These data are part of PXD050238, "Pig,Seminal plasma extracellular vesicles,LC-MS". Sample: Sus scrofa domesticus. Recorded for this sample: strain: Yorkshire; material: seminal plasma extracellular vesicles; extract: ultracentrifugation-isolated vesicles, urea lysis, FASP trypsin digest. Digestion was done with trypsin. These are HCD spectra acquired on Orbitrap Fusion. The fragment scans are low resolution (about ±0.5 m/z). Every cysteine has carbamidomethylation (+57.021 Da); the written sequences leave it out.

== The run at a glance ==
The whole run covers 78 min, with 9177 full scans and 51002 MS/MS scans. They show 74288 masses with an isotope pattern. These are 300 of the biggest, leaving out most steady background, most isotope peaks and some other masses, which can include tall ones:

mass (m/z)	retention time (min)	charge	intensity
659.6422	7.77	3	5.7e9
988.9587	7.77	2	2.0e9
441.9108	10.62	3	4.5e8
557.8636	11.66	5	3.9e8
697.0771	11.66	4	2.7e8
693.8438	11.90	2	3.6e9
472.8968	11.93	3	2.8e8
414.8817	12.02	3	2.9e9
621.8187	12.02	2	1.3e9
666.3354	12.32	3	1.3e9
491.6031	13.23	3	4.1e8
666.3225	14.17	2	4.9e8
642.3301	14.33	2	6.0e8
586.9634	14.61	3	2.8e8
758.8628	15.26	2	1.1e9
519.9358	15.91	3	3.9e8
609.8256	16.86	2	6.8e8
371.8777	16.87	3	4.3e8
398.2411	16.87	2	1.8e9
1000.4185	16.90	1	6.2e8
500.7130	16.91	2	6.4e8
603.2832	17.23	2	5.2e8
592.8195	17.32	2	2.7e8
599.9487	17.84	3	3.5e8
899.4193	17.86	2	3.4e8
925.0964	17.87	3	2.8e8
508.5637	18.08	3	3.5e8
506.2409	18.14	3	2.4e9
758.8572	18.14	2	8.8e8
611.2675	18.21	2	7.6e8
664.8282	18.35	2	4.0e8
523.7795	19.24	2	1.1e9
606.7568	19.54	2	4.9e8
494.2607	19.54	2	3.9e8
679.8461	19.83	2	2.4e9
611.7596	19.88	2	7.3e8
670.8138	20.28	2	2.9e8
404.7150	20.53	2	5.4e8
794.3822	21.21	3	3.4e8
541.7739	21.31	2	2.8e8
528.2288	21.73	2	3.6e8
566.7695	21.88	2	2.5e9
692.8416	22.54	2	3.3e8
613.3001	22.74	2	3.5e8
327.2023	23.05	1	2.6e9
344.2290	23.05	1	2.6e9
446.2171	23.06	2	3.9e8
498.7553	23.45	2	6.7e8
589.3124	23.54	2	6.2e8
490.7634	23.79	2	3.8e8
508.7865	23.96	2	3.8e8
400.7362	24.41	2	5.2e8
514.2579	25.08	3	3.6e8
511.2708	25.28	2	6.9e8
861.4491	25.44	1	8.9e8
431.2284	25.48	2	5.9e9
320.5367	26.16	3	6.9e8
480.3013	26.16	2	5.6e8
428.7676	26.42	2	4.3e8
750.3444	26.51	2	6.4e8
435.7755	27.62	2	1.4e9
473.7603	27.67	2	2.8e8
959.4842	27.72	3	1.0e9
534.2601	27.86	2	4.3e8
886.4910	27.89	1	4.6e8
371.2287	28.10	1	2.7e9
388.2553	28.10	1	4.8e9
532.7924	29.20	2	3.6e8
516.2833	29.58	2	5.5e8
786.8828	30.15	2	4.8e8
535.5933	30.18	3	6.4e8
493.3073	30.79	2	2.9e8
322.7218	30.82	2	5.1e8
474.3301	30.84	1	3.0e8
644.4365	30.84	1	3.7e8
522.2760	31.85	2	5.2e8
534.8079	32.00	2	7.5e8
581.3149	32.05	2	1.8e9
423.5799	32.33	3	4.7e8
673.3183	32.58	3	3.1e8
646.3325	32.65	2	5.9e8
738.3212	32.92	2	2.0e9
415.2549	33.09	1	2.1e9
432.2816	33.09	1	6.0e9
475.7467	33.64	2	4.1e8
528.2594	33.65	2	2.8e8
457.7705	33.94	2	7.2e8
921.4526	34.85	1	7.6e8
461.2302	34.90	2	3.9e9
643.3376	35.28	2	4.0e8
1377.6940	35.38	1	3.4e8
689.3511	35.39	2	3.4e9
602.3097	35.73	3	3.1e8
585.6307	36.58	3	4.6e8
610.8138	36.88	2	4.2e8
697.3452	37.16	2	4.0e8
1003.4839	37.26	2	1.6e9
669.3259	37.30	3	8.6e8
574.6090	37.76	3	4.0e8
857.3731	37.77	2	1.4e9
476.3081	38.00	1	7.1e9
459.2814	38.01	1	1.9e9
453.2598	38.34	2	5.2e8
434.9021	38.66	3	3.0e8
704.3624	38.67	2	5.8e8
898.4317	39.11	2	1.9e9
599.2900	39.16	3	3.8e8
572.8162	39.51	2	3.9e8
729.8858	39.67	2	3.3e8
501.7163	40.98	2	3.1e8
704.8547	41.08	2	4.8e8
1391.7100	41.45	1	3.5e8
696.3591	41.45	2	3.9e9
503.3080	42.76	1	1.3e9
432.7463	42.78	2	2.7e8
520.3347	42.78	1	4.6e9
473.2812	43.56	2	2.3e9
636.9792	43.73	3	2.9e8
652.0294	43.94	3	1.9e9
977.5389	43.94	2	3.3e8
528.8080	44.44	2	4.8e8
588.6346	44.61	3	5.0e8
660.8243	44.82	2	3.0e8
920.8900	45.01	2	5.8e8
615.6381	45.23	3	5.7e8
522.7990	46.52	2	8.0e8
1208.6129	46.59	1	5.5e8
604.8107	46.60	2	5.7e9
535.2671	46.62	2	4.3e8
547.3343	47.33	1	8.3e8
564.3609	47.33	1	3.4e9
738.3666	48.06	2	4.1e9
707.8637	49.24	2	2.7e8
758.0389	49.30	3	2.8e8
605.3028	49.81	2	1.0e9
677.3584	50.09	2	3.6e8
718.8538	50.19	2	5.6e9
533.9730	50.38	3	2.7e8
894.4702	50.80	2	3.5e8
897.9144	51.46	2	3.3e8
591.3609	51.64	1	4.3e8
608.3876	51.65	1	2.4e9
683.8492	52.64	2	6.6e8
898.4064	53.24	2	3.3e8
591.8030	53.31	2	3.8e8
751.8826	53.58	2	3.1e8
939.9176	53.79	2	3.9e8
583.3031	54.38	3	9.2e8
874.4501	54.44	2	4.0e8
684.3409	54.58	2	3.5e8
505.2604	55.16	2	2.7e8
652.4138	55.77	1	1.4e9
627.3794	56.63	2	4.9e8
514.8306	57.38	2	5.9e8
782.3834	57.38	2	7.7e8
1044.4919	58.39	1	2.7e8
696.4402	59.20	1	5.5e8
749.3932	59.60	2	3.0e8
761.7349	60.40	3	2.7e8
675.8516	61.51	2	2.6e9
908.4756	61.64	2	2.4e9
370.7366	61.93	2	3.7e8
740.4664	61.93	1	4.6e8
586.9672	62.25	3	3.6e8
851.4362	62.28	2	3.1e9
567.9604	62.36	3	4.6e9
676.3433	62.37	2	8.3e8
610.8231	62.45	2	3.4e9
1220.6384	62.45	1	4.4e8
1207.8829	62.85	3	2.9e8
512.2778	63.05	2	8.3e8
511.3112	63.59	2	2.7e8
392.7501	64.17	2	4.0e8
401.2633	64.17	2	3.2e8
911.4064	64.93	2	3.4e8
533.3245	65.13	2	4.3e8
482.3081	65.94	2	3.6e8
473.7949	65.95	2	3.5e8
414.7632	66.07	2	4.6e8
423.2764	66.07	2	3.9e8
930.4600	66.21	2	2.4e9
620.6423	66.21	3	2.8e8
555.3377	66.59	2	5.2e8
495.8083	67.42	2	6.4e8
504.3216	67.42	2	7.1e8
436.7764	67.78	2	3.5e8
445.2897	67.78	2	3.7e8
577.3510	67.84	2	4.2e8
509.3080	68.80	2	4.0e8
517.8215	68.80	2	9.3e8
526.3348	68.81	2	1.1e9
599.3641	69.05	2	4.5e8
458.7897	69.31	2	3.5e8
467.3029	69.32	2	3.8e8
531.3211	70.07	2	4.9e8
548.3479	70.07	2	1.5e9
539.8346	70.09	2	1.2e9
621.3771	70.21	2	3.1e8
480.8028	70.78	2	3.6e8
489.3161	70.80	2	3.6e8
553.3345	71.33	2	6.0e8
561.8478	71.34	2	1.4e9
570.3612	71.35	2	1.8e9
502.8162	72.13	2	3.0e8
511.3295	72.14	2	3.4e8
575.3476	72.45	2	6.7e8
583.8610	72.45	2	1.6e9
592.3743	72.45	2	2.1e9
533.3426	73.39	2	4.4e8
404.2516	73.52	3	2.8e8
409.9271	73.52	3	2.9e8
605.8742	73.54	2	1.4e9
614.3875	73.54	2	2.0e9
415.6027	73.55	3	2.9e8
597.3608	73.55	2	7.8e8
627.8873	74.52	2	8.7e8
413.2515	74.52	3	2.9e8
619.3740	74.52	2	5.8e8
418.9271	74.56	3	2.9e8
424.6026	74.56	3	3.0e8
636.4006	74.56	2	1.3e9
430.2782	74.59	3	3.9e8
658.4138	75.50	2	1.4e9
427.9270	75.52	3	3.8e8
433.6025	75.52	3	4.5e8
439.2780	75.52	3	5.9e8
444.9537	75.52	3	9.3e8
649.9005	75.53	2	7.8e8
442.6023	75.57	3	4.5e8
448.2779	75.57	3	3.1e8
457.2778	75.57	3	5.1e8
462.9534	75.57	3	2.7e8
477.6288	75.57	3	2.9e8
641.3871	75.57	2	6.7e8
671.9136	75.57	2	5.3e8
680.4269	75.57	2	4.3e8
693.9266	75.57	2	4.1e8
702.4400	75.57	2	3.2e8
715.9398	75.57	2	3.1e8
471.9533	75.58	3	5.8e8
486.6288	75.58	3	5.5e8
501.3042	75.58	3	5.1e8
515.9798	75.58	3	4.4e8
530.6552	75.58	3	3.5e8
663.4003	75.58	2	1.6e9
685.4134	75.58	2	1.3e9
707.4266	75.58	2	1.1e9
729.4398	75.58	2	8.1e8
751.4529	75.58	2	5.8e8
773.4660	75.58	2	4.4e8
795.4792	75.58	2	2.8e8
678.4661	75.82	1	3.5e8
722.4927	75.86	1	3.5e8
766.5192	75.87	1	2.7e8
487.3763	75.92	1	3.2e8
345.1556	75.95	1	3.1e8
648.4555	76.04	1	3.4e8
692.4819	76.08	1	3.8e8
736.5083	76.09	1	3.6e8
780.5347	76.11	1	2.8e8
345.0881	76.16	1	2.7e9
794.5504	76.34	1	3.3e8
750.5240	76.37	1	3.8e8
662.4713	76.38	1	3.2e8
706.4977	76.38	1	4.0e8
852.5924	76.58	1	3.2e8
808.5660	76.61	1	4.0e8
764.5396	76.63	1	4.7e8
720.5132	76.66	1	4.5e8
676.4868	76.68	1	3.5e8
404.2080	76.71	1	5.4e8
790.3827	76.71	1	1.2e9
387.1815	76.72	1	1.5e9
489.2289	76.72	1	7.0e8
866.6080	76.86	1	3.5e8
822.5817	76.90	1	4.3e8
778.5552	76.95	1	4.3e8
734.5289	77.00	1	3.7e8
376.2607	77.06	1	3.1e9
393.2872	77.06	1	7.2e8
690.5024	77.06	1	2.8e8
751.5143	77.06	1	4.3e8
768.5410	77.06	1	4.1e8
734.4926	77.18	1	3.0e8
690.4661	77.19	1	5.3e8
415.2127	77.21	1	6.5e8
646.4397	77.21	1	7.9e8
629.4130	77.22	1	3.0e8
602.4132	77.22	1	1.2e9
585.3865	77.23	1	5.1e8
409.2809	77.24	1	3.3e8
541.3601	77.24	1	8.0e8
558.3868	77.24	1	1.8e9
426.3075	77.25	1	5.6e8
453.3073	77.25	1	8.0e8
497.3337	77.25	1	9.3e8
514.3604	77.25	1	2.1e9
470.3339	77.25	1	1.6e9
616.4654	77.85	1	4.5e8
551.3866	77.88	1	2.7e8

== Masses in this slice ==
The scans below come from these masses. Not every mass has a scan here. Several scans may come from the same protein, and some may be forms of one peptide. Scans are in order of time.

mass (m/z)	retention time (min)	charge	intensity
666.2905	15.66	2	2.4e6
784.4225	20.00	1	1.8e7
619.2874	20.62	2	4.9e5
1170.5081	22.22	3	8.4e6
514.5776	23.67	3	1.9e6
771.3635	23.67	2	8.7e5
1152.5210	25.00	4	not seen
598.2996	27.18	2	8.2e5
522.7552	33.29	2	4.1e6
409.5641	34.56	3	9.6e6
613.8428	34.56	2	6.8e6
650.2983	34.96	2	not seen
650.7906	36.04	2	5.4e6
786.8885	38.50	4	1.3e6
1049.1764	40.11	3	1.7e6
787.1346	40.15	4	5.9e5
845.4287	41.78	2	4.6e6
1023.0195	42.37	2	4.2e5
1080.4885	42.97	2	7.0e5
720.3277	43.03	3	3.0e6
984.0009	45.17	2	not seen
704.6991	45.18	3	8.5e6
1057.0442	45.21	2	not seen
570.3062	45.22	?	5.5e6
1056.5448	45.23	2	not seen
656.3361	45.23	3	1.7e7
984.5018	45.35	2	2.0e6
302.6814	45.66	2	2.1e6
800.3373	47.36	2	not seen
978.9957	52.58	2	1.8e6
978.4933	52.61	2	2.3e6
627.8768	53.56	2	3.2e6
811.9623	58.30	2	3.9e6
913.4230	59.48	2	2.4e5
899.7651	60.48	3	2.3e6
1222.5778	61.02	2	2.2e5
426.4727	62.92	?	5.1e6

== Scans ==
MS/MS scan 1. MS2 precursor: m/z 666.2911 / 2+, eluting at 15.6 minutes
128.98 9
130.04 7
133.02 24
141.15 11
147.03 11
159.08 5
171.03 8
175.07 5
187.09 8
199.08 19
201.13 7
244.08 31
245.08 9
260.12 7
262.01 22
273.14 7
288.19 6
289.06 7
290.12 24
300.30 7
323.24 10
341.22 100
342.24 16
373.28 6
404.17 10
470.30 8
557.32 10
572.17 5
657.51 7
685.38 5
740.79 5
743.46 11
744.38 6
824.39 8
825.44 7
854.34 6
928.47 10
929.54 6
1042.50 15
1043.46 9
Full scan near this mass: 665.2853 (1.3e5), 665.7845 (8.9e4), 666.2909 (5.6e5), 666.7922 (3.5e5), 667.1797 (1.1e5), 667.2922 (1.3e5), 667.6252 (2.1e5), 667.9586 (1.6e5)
Best candidate: CENGQWSEPPK (confidence 99%)
Ions assigned:
y(3): 341.22
y(2): 244.08
a(1): 133.02
b(2): 290.12
a(2): 262.01
y(9): 1042.50
y(1): 147.03
y(6): 743.46
y(8): 928.47
b(3): 404.17
y(3)-H2O: 323.24
y(5): 557.32
y(9) M+1: 1043.46
y(4): 470.30
precursor-H2O++: 657.51
y(7)-NH3: 854.34
y(6) M+1: 744.38
y(8) M+1: 929.54
immonium W: 159.08
b(5)-NH3: 572.17

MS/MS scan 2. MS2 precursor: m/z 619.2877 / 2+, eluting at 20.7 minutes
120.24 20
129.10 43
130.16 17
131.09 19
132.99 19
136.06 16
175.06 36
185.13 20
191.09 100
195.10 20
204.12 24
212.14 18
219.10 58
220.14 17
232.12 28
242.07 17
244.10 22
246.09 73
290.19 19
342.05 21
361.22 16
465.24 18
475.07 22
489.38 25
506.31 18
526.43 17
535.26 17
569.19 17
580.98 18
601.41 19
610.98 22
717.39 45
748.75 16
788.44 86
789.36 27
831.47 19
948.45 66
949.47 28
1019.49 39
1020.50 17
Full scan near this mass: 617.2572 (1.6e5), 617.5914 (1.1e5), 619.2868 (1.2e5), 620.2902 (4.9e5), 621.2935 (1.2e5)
Best candidate: AFACAVEQDAR (confidence 99%)
Ions assigned:
a(2): 191.09
y(7): 788.44
y(2): 246.09
y(8): 948.45
b(2): 219.10
y(6): 717.39
y(9): 1019.49
y(1): 175.06
y(8) M+1: 949.47
y(7) M+1: 789.36
y(4): 489.38
immonium F: 120.24
b(3): 290.19
y(9) M+1: 1020.50
y(3): 361.22

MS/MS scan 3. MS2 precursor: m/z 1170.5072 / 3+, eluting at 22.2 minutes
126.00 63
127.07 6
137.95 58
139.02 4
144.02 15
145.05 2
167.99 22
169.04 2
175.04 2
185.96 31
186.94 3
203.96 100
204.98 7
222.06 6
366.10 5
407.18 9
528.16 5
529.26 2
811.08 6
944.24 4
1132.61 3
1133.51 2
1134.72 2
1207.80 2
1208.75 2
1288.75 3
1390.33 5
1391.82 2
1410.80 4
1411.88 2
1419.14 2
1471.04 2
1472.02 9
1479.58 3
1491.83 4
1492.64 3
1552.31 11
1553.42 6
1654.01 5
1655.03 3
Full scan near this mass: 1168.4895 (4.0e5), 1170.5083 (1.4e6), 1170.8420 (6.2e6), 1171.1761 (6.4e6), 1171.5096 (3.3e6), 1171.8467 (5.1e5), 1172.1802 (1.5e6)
Best candidate: no reliable match

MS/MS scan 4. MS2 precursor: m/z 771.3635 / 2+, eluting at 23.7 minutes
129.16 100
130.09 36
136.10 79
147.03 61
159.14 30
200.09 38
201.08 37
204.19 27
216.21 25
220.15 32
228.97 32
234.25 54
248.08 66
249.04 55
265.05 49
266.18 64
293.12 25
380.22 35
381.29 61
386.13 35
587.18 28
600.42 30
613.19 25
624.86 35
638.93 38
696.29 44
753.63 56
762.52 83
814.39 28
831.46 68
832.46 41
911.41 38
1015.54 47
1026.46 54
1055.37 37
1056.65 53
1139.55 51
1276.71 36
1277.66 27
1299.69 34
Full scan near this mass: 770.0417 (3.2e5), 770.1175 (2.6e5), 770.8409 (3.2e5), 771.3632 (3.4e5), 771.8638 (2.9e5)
Best candidate: QHHLN(+0.98)TNWEFSK (confidence 90%); else QHHLNTN(+0.98)WEFSK (confidence 10%)
Ions assigned (first sequence):
y(1)-H2O: 129.16
precursor-H2O++: 762.52
b(2)-H2O: 248.08
b(2): 266.18
y(3): 381.29
y(1): 147.03
y(8): 1026.46
y(2): 234.25
y(9): 1139.55
y(5): 696.29
y(7): 911.41
y(10)++: 638.93
y(10): 1276.71
b(3)-NH3: 386.13
immonium W: 159.14
y(10) M+1: 1277.66
b(5)-H2O: 613.19
y(2)-H2O: 216.21

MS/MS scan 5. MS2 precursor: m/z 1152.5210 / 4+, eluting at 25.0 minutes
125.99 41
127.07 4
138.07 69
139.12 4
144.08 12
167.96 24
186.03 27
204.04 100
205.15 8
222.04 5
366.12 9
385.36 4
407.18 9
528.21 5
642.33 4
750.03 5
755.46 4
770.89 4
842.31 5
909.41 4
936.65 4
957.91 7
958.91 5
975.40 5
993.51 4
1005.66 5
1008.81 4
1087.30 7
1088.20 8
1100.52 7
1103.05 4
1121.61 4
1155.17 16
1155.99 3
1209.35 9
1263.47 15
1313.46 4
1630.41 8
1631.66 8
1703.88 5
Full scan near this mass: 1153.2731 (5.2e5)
Best candidate: not identified

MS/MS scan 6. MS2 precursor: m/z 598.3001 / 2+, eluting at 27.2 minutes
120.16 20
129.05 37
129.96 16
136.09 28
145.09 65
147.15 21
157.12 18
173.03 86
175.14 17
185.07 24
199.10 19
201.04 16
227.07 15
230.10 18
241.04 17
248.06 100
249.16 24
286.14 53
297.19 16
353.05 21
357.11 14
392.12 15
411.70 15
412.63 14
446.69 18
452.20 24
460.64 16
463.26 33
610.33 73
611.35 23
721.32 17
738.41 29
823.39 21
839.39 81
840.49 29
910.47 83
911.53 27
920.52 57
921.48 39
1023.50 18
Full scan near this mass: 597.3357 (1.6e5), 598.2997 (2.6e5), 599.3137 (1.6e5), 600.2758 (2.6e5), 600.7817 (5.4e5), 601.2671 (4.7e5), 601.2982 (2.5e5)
Best candidate: TALATQFACGR (confidence 99%)
Ions assigned:
b(2): 173.03
y(8): 910.47
y(7): 839.39
y(5): 610.33
a(2): 145.09
b(3): 286.14
y(4): 463.26
y(6): 738.41
y(7) M+1: 840.49
y(8) M+1: 911.53
y(5) M+1: 611.35
immonium F: 120.16
y(1)-H2O: 157.12
y(9): 1023.50
y(6)-NH3: 721.32
y(1): 175.14
y(3): 392.12
b(4): 357.11

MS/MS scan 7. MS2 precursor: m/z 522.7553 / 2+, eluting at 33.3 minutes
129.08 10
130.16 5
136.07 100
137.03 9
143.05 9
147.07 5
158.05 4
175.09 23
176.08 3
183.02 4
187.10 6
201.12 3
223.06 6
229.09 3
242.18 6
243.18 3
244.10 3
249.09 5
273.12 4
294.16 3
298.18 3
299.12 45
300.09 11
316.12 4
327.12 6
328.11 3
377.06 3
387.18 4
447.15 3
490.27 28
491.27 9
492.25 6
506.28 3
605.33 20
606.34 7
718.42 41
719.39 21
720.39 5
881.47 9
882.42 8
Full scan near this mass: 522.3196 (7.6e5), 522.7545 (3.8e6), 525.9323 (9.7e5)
Best candidate: YYLDSLDR (confidence 90%)
Ions assigned:
a(2): 299.12
y(6): 718.42
y(4): 490.27
y(1): 175.09
y(6) M+1: 719.39
y(5): 605.33
y(4) M+1: 491.27
y(7): 881.47
y(5) M+1: 606.34
b(2): 327.12
y(2)-NH3: 273.12
y(1)-NH3: 158.05

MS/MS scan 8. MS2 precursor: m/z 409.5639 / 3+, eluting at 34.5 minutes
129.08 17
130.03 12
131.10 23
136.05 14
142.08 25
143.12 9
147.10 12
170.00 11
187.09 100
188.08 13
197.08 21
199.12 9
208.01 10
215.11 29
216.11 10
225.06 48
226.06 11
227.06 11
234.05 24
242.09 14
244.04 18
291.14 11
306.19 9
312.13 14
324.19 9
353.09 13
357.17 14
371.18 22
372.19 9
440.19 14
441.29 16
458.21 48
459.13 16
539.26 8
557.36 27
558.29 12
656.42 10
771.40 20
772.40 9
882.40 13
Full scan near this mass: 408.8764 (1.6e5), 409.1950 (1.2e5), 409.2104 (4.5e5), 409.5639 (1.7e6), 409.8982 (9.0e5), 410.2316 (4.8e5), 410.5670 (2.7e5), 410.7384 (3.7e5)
Best candidate: ITLQDVVSHSK (confidence 99%)
Ions assigned:
a(2): 187.09
y(4): 458.21
b(2): 215.11
y(5) or y(10)++: 557.36
y(2): 234.05
y(3): 371.18
b(2)-H2O: 197.08
y(7): 771.40
y(1)-H2O: 129.08
y(4) M+1: 459.13
y(8)-H2O++ or y(4)-NH3: 441.29
y(4)-H2O: 440.19
y(8)-NH3: 882.40
y(1): 147.10
y(6): 656.42
y(7) M+1: 772.40
y(5)-H2O: 539.26

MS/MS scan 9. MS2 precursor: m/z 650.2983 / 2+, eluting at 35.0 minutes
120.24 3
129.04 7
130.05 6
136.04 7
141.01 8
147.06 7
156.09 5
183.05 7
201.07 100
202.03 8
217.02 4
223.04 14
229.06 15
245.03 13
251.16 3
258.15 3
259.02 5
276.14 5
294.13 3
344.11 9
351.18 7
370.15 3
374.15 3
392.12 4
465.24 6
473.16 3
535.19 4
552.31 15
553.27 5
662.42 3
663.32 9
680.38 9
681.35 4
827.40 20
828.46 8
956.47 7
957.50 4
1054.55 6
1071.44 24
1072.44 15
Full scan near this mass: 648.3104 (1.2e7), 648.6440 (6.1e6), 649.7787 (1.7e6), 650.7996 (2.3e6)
Best candidate: DIDEFQSNGFK (confidence 99%)
Ions assigned:
a(2): 201.07
y(9): 1071.44
y(7): 827.40
y(5): 552.31
b(2): 229.06
y(9) M+1: 1072.44
y(6): 680.38
b(3): 344.11
y(6)-NH3: 663.32
y(7) M+1: 828.46
y(8): 956.47
y(1)-H2O: 129.04
y(3): 351.18
y(1): 147.06
y(4): 465.24
y(5) M+1: 553.27
y(2)-H2O: 276.14
y(6) M+1: 681.35
y(5)-NH3: 535.19
y(8) M+1: 957.50
y(6)-H2O: 662.42
b(4): 473.16
y(2): 294.13

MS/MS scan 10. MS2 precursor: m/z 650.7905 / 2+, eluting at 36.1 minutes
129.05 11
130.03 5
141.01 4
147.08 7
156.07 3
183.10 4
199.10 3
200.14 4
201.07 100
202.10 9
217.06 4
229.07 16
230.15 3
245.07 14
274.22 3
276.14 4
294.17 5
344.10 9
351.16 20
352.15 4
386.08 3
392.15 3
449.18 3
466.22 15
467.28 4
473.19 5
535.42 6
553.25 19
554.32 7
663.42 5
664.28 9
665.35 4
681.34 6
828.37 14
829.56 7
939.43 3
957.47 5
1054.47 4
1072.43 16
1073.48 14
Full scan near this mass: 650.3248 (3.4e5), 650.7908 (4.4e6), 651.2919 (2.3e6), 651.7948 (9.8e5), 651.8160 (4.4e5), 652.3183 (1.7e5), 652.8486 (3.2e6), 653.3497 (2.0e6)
Compared with scan 9, this peptide measures about 0.98 Da heavier. Recurring here: scan 9's b(2), b(3), b(4), y(1), y(2) and y(3).
Best candidate: DIDEFQSN(+0.98)GFK (confidence 95%)
Ions assigned:
a(2): 201.07
y(3): 351.16
y(5): 553.25
b(2): 229.07
y(9): 1072.43
y(4): 466.22
y(7): 828.37
y(9) M+1: 1073.48
y(1)-H2O: 129.05
b(3): 344.10
y(6)-NH3: 664.28
y(7) M+1: 829.56
y(1): 147.08
y(5) M+1: 554.32
y(6): 681.34
b(4): 473.19
y(2): 294.17
y(6)-H2O: 663.42
y(8): 957.47
y(3) M+1: 352.15
y(2)-H2O: 276.14
y(6)-NH3 M+1: 665.35
y(4) M+1: 467.28
y(9)-H2O: 1054.47
y(8)-H2O: 939.43
y(4)-NH3: 449.18

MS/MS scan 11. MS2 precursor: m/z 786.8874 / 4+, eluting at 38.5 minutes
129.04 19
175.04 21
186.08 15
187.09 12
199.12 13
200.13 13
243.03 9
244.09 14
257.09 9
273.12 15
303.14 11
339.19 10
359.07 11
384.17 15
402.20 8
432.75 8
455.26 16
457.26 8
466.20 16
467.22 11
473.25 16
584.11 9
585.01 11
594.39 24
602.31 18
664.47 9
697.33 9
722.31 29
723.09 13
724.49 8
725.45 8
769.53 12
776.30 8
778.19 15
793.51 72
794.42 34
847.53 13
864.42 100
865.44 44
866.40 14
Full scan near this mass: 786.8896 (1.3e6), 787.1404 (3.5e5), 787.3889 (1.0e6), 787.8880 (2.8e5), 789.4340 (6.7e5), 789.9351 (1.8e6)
Best candidate: ESGQAEPLQKEELQSGVDAGNIAAQQYQR (confidence 90%)
Ions assigned:
y(7): 864.42
y(6): 793.51
y(7) M+1: 865.44
y(6) M+1: 794.42
y(5): 722.31
y(4): 594.39
y(1): 175.04
b(6): 602.31
y(3): 466.20
b(5): 473.25
b(5)-H2O: 455.26
b(4)-H2O: 384.17
b(16)-H2O++ or y(7)-NH3: 847.53
b(2)-H2O: 199.12
y(2): 303.14
y(7)++: 432.75
b(4): 402.20

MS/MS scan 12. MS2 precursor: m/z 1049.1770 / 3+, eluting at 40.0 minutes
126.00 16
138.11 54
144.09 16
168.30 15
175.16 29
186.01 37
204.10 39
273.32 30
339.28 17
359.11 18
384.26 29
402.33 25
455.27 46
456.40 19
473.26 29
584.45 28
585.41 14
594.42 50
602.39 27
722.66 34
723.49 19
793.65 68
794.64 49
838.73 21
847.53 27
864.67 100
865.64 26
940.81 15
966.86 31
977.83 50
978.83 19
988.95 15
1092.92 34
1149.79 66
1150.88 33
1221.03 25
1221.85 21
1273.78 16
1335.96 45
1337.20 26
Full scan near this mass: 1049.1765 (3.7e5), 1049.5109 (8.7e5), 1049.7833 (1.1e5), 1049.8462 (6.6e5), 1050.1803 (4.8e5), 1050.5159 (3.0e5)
Compared with scan 11, this peptide measures about 0.99 Da heavier. Shared peaks include that scan's b(4), b(5), b(6), y(1), y(4), y(5), y(6) and y(7).
Best candidate: ESGQAEPLQKEELQSGVDAGN(+0.98)IAAQQYQR (confidence 90%)
Ions assigned:
y(7): 864.67
y(6): 793.65
y(10): 1149.79
y(4): 594.42
y(8): 977.83
y(12): 1335.96
y(5): 722.66
y(9): 1092.92
y(10) M+1: 1150.88
y(1): 175.16
b(5): 473.26
b(4)-H2O: 384.26
b(6)-H2O: 584.45
y(7)-NH3 or b(16)-H2O++: 847.53
b(6): 602.39
y(7) M+1: 865.64
y(11): 1221.03
b(4): 402.33
y(11) M+1: 1221.85
y(8) M+1: 978.83
y(5) M+1: 723.49
b(9): 940.81
b(6)-H2O M+1: 585.41

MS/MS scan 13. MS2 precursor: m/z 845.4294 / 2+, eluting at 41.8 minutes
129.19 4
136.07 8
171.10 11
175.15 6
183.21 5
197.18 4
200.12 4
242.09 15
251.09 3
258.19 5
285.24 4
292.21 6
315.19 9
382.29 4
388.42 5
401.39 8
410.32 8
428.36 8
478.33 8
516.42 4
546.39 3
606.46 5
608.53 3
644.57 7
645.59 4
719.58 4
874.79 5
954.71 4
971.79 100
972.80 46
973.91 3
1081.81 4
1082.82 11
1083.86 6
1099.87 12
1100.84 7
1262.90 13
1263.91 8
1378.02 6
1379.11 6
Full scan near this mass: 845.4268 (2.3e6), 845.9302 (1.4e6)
Best candidate: IGAADYQPTEQDILR (confidence 99%)
Ions assigned:
y(8): 971.79
y(8) M+1: 972.80
b(3): 242.09
y(10): 1262.90
y(9): 1099.87
b(2): 171.10
y(9)-NH3: 1082.82
immonium Y: 136.07
y(10) M+1: 1263.91
b(5)-H2O: 410.32
b(5): 428.36
y(3): 401.39
y(9) M+1: 1100.84
y(5): 644.57
y(11) M+1: 1379.11
y(9)-NH3 M+1: 1083.86
y(11): 1378.02
y(1): 175.15
y(7): 874.79
b(7): 719.58
a(4): 285.24
y(4): 516.42
y(8)-NH3: 954.71
y(9)-H2O: 1081.81

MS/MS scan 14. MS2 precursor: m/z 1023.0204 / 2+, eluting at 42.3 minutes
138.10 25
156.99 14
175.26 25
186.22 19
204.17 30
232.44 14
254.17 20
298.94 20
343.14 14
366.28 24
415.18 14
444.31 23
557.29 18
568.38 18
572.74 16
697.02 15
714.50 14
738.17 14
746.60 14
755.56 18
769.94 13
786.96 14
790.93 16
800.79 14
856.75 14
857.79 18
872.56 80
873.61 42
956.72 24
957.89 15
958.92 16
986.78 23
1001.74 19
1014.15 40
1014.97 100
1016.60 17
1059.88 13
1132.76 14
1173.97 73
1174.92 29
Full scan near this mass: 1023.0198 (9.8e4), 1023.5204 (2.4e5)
Best candidate: RPTEICDNPQFIIGGATR (confidence 60%)
Ions assigned:
precursor-NH3++: 1014.97
b(7): 872.56
y(11): 1173.97
b(7) M+1: 873.61
precursor-H2O++: 1014.15
y(11) M+1: 1174.92
y(1): 175.26
b(8): 986.78
y(5)-NH3: 444.31
b(2): 254.17
y(10): 1059.88

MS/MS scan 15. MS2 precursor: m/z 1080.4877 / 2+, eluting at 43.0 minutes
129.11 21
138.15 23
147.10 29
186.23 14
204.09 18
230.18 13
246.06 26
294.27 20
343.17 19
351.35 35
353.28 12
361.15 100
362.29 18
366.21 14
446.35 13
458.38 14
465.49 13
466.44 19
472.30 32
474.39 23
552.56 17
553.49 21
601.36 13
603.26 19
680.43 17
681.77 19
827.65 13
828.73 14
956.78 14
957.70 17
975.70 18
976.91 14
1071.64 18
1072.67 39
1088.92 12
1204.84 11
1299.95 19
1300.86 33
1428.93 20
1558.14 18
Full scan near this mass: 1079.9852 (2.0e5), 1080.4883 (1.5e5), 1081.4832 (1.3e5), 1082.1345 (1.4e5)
Best candidate: MNDLEEKDIDEFQSNGFK selected as M+1 (confidence 95%)
Ions assigned:
b(3): 361.15
y(3): 351.35
y(1): 147.10
b(2): 246.06
b(4): 474.39
y(1)-H2O: 129.11
y(2): 294.27
b(5): 603.26
y(11): 1299.95
b(3)-H2O: 343.17
b(3) M+1: 362.29
b(8): 975.70
y(16)++ or b(8)-H2O: 957.70
y(5): 552.56
y(6): 680.43
y(8): 956.78
y(7): 827.65
y(4): 465.49
a(4): 446.35

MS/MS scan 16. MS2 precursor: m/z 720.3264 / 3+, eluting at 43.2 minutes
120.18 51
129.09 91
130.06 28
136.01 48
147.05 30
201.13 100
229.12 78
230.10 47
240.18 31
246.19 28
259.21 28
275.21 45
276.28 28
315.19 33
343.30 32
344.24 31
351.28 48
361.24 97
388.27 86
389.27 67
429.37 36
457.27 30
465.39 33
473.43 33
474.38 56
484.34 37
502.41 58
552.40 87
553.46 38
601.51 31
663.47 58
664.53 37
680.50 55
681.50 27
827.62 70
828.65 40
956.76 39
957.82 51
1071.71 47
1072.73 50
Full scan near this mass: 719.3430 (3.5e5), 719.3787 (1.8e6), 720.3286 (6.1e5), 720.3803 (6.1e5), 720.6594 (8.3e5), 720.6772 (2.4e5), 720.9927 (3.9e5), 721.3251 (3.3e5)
Compared with scan 9, the neutral mass is about 859.38 Da heavier. Recurring here: scan 9's y(3), y(4), y(5), y(6), y(7), y(8) and y(9).
Best candidate: MNDLEEKDIDEFQSNGFK (confidence 99%)
Ions assigned:
b(3): 361.24
y(5): 552.40
y(7): 827.62
b(4): 474.38
y(6): 680.50
y(16)++: 957.82
immonium F: 120.18
y(3): 351.28
y(9): 1071.71
y(7) M+1: 828.65
y(8): 956.76
y(5) M+1: 553.46
y(4): 465.39
b(3)-H2O: 343.30
b(4)-NH3: 457.27
b(2): 246.19
y(6) M+1: 681.50

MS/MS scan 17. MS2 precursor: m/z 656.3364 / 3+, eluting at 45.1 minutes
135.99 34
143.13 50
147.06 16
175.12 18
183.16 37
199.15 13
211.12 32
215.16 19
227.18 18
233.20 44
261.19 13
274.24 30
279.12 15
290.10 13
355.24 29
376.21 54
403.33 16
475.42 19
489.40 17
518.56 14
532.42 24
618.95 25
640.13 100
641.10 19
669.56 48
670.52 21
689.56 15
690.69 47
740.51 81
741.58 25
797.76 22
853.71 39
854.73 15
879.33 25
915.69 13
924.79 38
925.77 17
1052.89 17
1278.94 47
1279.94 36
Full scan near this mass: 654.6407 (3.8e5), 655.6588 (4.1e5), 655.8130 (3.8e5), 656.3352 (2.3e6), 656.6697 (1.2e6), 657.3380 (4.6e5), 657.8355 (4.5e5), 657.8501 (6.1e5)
Best candidate: LPYDVTPEQALAHEEVR (confidence 99%)
Ions assigned:
y(11)++: 640.13
y(6): 740.51
y(5): 669.56
y(11): 1278.94
y(12)++: 690.69
y(7): 853.71
y(8): 924.79
a(2): 183.16
y(11) M+1: 1279.94
immonium Y: 135.99
b(2): 211.12
y(2): 274.24
y(15)++: 879.33
y(6) M+1: 741.58
y(16)+++: 618.95
y(4): 532.42
y(14)++: 797.76
y(5) M+1: 670.52
y(1): 175.12
b(4): 489.40
y(9): 1052.89
y(8) M+1: 925.77
y(3): 403.33
y(7) M+1: 854.73
b(6): 689.56
b(8): 915.69

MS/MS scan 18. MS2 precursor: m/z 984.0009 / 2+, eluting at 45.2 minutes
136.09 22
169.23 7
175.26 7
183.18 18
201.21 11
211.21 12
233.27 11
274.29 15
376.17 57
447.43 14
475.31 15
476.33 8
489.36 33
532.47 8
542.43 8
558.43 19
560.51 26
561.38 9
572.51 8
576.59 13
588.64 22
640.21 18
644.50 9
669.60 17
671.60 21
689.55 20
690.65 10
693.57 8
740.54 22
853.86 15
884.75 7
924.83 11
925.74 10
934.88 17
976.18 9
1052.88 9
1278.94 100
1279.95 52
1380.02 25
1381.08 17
The same neutral mass as scan 17, at another charge and at about the same time. Shared peaks include scan 17's y(4), y(5), y(6), y(7), y(8), y(9), y(11) and y(11)++.
Best candidate: LPYDVTPEQALAHEEVR (confidence 99%)
Ions assigned:
y(11): 1278.94
y(11) M+1: 1279.95
b(4): 489.36
a(5): 560.51
y(12): 1380.02
y(6): 740.54
b(5): 588.64
immonium Y: 136.09
b(6)-H2O: 671.60
b(6): 689.55
y(11)++: 640.21
y(12) M+1: 1381.08
y(5): 669.60
y(7): 853.86
y(2): 274.29
b(2): 211.21
y(8): 924.83
b(6) M+1: 690.65
y(9): 1052.88
y(4): 532.47
y(1): 175.26

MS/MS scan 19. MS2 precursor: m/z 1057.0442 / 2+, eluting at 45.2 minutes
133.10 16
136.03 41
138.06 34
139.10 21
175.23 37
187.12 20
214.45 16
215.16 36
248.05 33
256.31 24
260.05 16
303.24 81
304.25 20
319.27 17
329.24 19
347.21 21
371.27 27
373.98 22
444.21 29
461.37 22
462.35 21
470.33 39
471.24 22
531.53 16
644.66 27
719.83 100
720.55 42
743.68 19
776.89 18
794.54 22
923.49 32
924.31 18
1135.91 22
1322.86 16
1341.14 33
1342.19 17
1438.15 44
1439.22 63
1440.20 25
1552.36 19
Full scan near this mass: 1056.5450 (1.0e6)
Best candidate: DVSCVNPPSVENAVILDKR selected as M+1 (confidence 85%); else DVSCVN(+0.98)PPSVENAVILDKR (confidence 5%); else DVSCVNPPSVEN(+0.98)AVILDKR (confidence 5%)
Ions assigned (first sequence):
y(13)++: 719.83
y(2): 303.24
y(13): 1438.15
y(1): 175.23
b(2): 215.16
y(12): 1341.14
b(4)-H2O: 444.21
y(5): 644.66
a(2): 187.12
y(6): 743.68
y(14)++: 776.89
y(12) M+1: 1342.19
y(12)-H2O: 1322.86
y(4): 531.53

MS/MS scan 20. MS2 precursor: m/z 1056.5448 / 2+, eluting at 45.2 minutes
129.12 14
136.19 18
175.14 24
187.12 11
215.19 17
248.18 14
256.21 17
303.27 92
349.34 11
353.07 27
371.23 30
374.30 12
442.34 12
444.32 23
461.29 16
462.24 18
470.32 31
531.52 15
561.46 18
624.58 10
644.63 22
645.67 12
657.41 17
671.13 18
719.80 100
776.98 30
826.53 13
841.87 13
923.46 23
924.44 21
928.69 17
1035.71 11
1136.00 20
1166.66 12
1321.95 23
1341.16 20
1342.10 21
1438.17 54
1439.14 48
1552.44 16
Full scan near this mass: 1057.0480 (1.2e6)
Best candidate: DVSCVNPPSVENAVILDKR (confidence 99%)
Ions assigned:
y(13)++: 719.80
y(2): 303.27
y(13): 1438.17
y(13) M+1: 1439.14
y(1): 175.14
b(4)-H2O: 444.32
y(5): 644.63
y(12)++: 671.13
b(5): 561.46
b(4): 462.24
b(6)-H2O: 657.41
b(2): 215.19
y(8): 928.69
y(4): 531.52
b(11)-H2O: 1166.66
a(2): 187.12

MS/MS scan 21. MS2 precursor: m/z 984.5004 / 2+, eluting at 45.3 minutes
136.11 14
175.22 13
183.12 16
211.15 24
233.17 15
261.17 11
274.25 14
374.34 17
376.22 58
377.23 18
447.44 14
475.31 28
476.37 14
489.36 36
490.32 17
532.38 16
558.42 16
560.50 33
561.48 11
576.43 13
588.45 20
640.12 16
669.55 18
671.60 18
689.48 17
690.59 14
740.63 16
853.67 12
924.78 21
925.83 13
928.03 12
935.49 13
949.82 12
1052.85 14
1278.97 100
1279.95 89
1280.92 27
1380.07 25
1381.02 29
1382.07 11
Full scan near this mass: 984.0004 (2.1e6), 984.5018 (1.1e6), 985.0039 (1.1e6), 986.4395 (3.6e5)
Best candidate: LPYDVTPEQALAHEEVR selected as M+1 (confidence 98%)
Ions assigned:
y(11): 1278.97
y(11) M+1: 1279.95
b(4): 489.36
a(5): 560.50
y(12): 1380.07
b(2): 211.15
y(8): 924.78
b(5): 588.45
b(6)-H2O: 671.60
y(5): 669.55
b(3): 374.34
b(6): 689.48
a(2): 183.12
y(11)++: 640.12
y(4): 532.38
y(6): 740.63
y(2): 274.25
y(9): 1052.85
immonium Y: 136.11
y(1): 175.22
y(8) M+1: 925.83
y(7): 853.67

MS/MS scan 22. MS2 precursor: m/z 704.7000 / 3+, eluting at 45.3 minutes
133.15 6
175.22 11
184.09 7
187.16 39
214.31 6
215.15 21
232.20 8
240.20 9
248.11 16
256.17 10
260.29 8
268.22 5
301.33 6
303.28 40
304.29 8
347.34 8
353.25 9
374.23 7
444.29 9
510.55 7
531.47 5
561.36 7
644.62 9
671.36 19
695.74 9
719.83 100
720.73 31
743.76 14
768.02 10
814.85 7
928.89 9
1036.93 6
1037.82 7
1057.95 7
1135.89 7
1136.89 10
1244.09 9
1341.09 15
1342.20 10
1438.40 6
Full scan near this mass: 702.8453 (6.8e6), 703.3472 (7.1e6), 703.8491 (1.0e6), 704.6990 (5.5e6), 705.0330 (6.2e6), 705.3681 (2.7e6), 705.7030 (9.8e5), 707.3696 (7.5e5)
The same neutral mass as scan 20, in a different charge state and at about the same time. Shared peaks include that scan's b(5), y(1), y(2), y(4), y(5), y(8), y(12)++ and y(13)++.
Best candidate: DVSCVNPPSVENAVILDKR (confidence 99%)
Ions assigned:
y(13)++: 719.83
y(2): 303.28
a(2): 187.16
b(2): 215.15
y(12)++: 671.36
y(12): 1341.09
y(6): 743.76
y(1): 175.22
y(12) M+1: 1342.20
y(5): 644.62
y(11): 1244.09
y(8): 928.89
b(4)-H2O: 444.29
b(5): 561.36
b(10)-H2O: 1037.82
y(9): 1057.95
y(7): 814.85
y(4): 531.47

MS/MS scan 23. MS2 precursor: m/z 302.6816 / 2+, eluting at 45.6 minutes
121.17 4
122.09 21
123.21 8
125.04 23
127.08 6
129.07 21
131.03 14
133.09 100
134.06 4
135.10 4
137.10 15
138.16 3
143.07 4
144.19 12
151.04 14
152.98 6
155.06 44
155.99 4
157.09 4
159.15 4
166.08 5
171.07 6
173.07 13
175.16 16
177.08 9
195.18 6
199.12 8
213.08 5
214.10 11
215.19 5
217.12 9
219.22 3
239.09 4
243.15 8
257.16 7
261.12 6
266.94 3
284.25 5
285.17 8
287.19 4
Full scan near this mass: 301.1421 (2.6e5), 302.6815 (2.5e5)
Best candidate: unknown

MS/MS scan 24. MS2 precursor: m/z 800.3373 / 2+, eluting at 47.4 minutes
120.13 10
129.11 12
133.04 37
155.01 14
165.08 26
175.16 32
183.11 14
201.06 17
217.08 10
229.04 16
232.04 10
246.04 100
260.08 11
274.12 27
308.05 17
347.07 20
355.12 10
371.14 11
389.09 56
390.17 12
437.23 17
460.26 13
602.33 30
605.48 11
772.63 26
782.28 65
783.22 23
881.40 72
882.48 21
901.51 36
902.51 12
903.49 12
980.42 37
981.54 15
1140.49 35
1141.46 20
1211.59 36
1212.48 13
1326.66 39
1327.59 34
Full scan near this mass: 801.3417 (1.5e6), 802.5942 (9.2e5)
Best candidate: CLDACVVSEEMMR (confidence 99%)
Ions assigned:
a(2): 246.04
y(7): 881.40
y(6): 782.28
b(3): 389.09
y(11): 1326.66
a(1): 133.04
y(8): 980.42
y(10): 1211.59
y(9): 1140.49
y(11) M+1: 1327.59
y(1): 175.16
b(5)-H2O: 602.33
b(2): 274.12
y(6) M+1: 783.22
y(7) M+1: 882.48
y(9) M+1: 1141.46
y(3): 437.23
y(8) M+1: 981.54
y(10) M+1: 1212.48
b(4): 460.26
b(3) M+1: 390.17
b(3)-H2O: 371.14

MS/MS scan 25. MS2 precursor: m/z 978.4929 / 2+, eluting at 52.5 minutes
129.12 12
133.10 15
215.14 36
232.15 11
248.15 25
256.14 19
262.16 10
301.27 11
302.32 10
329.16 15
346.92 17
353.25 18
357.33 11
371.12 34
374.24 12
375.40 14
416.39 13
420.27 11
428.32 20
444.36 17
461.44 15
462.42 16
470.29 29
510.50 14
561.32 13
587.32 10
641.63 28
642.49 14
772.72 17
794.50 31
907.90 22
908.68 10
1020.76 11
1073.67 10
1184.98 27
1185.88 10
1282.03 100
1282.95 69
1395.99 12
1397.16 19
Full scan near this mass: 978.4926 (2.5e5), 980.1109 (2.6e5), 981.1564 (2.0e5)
Against scan 20, this peptide measures about 156.10 Da lighter. The peaks in common include that scan's b(2), b(4) and b(5). Moved by the same mass: scan 20's y(4) to 375.40 (y(3) here), y(13) to 1282.03 (y(12) here).
Best candidate: DVSCVNPPSVENAVILDK (confidence 99%)
Ions assigned:
y(12): 1282.03
y(12) M+1: 1282.95
b(2): 215.14
y(6)-NH3 or y(12)++: 641.63
y(11): 1184.98
y(7) or b(7): 772.72
b(4)-H2O: 444.36
b(4): 462.42
y(3): 375.40
b(5): 561.32
y(13): 1395.99
y(3)-H2O: 357.33
y(2): 262.16
y(11) M+1: 1185.88

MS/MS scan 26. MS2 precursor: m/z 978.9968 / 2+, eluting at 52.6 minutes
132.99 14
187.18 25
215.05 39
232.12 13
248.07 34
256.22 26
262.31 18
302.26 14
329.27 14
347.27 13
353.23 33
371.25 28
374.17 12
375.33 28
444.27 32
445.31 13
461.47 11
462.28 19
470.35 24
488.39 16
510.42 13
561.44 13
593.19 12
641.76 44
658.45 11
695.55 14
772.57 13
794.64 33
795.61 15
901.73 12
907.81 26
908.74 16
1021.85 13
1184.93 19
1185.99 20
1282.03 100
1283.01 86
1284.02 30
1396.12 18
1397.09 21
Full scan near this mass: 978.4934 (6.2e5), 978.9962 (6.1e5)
Best candidate: DVSCVNPPSVENAVILDK selected as M+1 (confidence 99%)
Ions assigned:
y(12): 1282.03
y(12) M+1: 1283.01
y(12)++: 641.76
b(2): 215.05
b(4)-H2O: 444.27
y(3): 375.33
a(2): 187.18
y(4)-H2O: 470.35
y(11): 1184.93
b(4): 462.28
y(13): 1396.12
y(2): 262.31
y(4): 488.39
b(3): 302.26
y(7) or b(7): 772.57
b(4)-H2O M+1: 445.31
b(5): 561.44
y(11)++: 593.19
y(8): 901.73
b(6)-NH3 or y(6): 658.45

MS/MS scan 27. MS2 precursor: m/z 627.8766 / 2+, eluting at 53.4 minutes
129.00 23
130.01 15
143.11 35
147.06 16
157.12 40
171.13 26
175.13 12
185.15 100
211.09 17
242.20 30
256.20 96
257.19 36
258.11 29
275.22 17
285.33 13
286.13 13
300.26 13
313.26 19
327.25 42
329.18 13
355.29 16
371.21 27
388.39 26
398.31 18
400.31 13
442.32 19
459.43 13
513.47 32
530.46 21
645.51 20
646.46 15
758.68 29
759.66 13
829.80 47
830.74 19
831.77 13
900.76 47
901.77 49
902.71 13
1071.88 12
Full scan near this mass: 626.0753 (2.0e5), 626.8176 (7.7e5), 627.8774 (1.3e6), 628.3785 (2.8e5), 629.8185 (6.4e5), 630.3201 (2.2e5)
Best candidate: LAAVAAIN(+0.98)AAIQK (confidence 99%)
Ions assigned:
b(2): 185.15
b(3): 256.20
y(8): 829.80
y(9): 900.76
a(2): 157.12
y(5)-NH3: 513.47
y(7): 758.68
y(3): 388.39
y(5): 530.46
y(6): 645.51
y(8) M+1: 830.74
a(5): 398.31
y(2): 275.22
b(4): 355.29
y(1): 147.06
y(7) M+1: 759.66
y(4): 459.43

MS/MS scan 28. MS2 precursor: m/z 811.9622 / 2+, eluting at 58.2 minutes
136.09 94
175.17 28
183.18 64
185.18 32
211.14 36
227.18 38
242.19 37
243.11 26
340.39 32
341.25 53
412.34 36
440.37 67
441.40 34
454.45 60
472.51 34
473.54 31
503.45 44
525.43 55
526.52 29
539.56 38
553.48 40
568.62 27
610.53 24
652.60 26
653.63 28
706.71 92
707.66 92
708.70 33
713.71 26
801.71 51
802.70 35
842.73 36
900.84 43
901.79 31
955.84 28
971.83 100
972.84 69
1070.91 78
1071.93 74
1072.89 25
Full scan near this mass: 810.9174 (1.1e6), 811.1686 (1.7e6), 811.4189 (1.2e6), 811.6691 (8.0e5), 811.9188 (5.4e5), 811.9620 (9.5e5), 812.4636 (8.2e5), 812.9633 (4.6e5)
Best candidate: LPENVVAVANLGEAVK (confidence 99%)
Ions assigned:
y(10): 971.83
y(11): 1070.91
y(10) M+1: 972.84
a(2): 183.18
b(4): 454.45
y(8): 801.71
y(5): 503.45
y(9): 900.84
b(5): 553.48
b(2): 211.14
b(3): 340.39
y(9) M+1: 901.79
b(6): 652.60
y(7)-NH3: 713.71

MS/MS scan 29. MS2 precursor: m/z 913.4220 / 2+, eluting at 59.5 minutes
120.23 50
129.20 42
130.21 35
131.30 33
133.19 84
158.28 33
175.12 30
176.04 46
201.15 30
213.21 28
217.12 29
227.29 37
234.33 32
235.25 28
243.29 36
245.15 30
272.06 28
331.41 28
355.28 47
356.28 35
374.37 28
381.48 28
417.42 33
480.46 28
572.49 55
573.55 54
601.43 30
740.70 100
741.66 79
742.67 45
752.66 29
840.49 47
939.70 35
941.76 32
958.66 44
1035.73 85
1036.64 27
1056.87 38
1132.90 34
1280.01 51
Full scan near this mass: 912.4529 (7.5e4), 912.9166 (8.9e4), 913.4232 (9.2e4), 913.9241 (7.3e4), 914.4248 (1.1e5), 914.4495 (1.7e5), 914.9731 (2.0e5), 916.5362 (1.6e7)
Best candidate: FPEQCEPSVEELFSK (confidence 85%)
Ions assigned:
y(9): 1035.73
y(1)-H2O: 129.20
y(2): 234.33
b(2): 245.15
a(2) or y(2)-NH3: 217.12
y(6): 752.66
y(3): 381.48
b(3): 374.37
y(9) M+1: 1036.64

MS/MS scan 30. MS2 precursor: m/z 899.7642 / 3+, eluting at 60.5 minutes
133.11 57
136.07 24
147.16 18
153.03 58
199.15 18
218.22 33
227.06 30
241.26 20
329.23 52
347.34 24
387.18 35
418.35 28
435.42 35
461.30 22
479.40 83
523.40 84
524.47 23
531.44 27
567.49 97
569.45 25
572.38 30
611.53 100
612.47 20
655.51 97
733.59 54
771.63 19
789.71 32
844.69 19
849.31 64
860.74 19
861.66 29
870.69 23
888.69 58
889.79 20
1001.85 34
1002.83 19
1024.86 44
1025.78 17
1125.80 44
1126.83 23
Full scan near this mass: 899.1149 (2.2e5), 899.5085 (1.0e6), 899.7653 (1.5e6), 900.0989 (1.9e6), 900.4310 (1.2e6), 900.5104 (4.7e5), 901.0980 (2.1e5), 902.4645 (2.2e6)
Best candidate: SPDVGLYGVIPECGQTYQSDLAEAK (confidence 99%)
Ions assigned:
y(15)++: 849.31
b(9): 888.69
y(7): 733.59
y(9): 1024.86
y(10): 1125.80
b(10): 1001.85
y(2): 218.22
b(8): 789.71
y(8): 861.66
y(4): 418.35
y(5): 531.44
b(6): 569.45
immonium Y: 136.07
y(3): 347.34
b(9)-H2O: 870.69
y(10) M+1: 1126.83
b(9) M+1: 889.79
a(9): 860.74
b(10) M+1: 1002.83
b(8)-H2O: 771.63
y(8)-NH3: 844.69
y(1): 147.16
y(9) M+1: 1025.78

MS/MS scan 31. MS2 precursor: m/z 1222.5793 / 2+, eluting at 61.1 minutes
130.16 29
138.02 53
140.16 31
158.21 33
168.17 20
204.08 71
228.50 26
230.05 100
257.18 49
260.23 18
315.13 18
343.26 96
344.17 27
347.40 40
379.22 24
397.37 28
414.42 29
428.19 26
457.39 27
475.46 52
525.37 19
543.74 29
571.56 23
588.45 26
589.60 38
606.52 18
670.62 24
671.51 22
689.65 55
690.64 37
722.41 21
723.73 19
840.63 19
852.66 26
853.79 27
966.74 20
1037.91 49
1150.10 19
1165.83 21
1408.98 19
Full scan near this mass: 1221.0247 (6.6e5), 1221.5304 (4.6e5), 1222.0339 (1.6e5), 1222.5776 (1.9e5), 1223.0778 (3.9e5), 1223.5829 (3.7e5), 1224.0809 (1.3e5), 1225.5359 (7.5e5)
Best candidate: DNLAQQSFN(+0.98)MEQANYTIQSLK (confidence 80%); else DNLAQ(+0.98)QSFNMEQANYTIQSLK (confidence 10%); else DNLAQQ(+0.98)SFNMEQANYTIQSLK (confidence 5%)
Ions assigned (first sequence):
b(2): 230.05
b(3): 343.26
y(6): 689.65
y(4): 475.46
y(9): 1037.91
y(3): 347.40
y(1)-NH3: 130.16
b(4): 414.42
b(4)-NH3: 397.37
y(4)-H2O: 457.39
y(7): 852.66
y(5): 588.45
b(6): 670.62
y(5)-NH3: 571.56
y(10): 1165.83
y(8): 966.74
y(12)-NH3: 1408.98
b(5)-NH3: 525.37
y(2): 260.23
a(3): 315.13

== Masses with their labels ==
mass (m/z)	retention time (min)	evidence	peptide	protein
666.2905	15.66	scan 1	CENGQWSEPPK	Complement factor H isoform a (A0A480TLF3)
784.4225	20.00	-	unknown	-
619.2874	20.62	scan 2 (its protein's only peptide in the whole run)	AFACAVEQDAR	YDJC (rests on one peptide)
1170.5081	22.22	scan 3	unknown	-
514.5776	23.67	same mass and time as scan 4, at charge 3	QHHLN(+0.98)TNWEFSK (site uncertain)	Epididymal protein 3B (Q8MI70)
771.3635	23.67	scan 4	QHHLN(+0.98)TNWEFSK (site uncertain)	Epididymal protein 3B (Q8MI70)
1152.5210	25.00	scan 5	unknown	-
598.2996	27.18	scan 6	TALATQFACGR	Ras-related protein Rap-2a-like (A0A4X1TP28)
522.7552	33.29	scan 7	YYLDSLDR	GNAO1
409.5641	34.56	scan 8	ITLQDVVSHSK	ZNF774
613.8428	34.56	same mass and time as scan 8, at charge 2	ITLQDVVSHSK	ZNF774
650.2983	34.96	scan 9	DIDEFQSNGFK	UPAR/Ly6 domain-containing protein (A0A8D0KAB6)
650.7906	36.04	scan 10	DIDEFQSN(+0.98)GFK	UPAR/Ly6 domain-containing protein (A0A8D0KAB6)
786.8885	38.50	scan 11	ESGQAEPLQKEELQSGVDAGNIAAQQYQR	ZNF774
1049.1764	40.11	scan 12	ESGQAEPLQKEELQSGVDAGN(+0.98)IAAQQYQR	ZNF774
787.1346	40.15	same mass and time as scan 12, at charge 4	ESGQAEPLQKEELQSGVDAGN(+0.98)IAAQQYQR	ZNF774
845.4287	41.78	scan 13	IGAADYQPTEQDILR	GNAO1
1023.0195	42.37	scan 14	RPTEICDNPQFIIGGATR (uncertain)	Calpain-2 catalytic subunit (A0A8D1V4E1), if the peptide is right
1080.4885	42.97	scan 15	MNDLEEKDIDEFQSNGFK selected as M+1	UPAR/Ly6 domain-containing protein (A0A8D0KAB6)
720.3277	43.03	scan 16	MNDLEEKDIDEFQSNGFK	UPAR/Ly6 domain-containing protein (A0A8D0KAB6)
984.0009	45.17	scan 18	LPYDVTPEQALAHEEVR	ZNF774
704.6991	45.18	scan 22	DVSCVNPPSVENAVILDKR	Complement factor H isoform a (A0A480TLF3)
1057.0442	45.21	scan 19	DVSCVNPPSVENAVILDKR selected as M+1	Complement factor H isoform a (A0A480TLF3)
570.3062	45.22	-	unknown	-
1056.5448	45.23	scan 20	DVSCVNPPSVENAVILDKR	Complement factor H isoform a (A0A480TLF3)
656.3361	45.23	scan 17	LPYDVTPEQALAHEEVR	ZNF774
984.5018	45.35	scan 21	LPYDVTPEQALAHEEVR selected as M+1	ZNF774
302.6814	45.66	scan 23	unknown	-
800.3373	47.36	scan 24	CLDACVVSEEMMR	Complement factor H isoform a (A0A480TLF3)
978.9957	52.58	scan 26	DVSCVNPPSVENAVILDK selected as M+1	Complement factor H isoform a (A0A480TLF3)
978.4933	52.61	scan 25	DVSCVNPPSVENAVILDK	Complement factor H isoform a (A0A480TLF3)
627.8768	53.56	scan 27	LAAVAAIN(+0.98)AAIQK	ZNF774
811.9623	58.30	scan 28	LPENVVAVANLGEAVK	Glycerol-3-phosphate dehydrogenase [NAD(+)] (A0A8D1VXZ8)
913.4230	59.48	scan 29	FPEQCEPSVEELFSK	Ras-related protein Rap-2a-like (A0A4X1TP28)
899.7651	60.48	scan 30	SPDVGLYGVIPECGQTYQSDLAEAK	ZNF774
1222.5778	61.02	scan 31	DNLAQQSFN(+0.98)MEQANYTIQSLK (site uncertain)	Charged multivesicular body protein 5 (A0A8D1GAX4)
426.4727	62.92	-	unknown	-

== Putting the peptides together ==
- Scans 1, 19, 20, 22, 24, 25 and 26: 4 peptides of Complement factor H isoform a (A0A480TLF3). These scans cover residues 1058-1076 and 1164-1187 of its 1241 residues.
- Scans 6 and 29: 2 peptides of Ras-related protein Rap-2a-like (A0A4X1TP28). These scans cover residues 25-50 of its 200 residues.
- Scans 7 and 13: 2 peptides of Guanine nucleotide-binding protein G(o) subunit alpha (GNAO1, A0A287A9G3). These scans cover residues 155-177 of its 354 residues.
- Scans 8, 11, 12, 17, 18, 21, 27 and 30: 5 peptides of Ras GTPase-activating-like protein IQGAP1 (ZNF774, A0A8D1QUC7). These scans cover residues 411-439, 441-453, 700-724, 977-987 and 1164-1180 of its 1709 residues.
- Scans 9, 10, 15 and 16: 2 peptides of UPAR/Ly6 domain-containing protein (A0A8D0KAB6). These scans cover residues 36-53 of its 151 residues.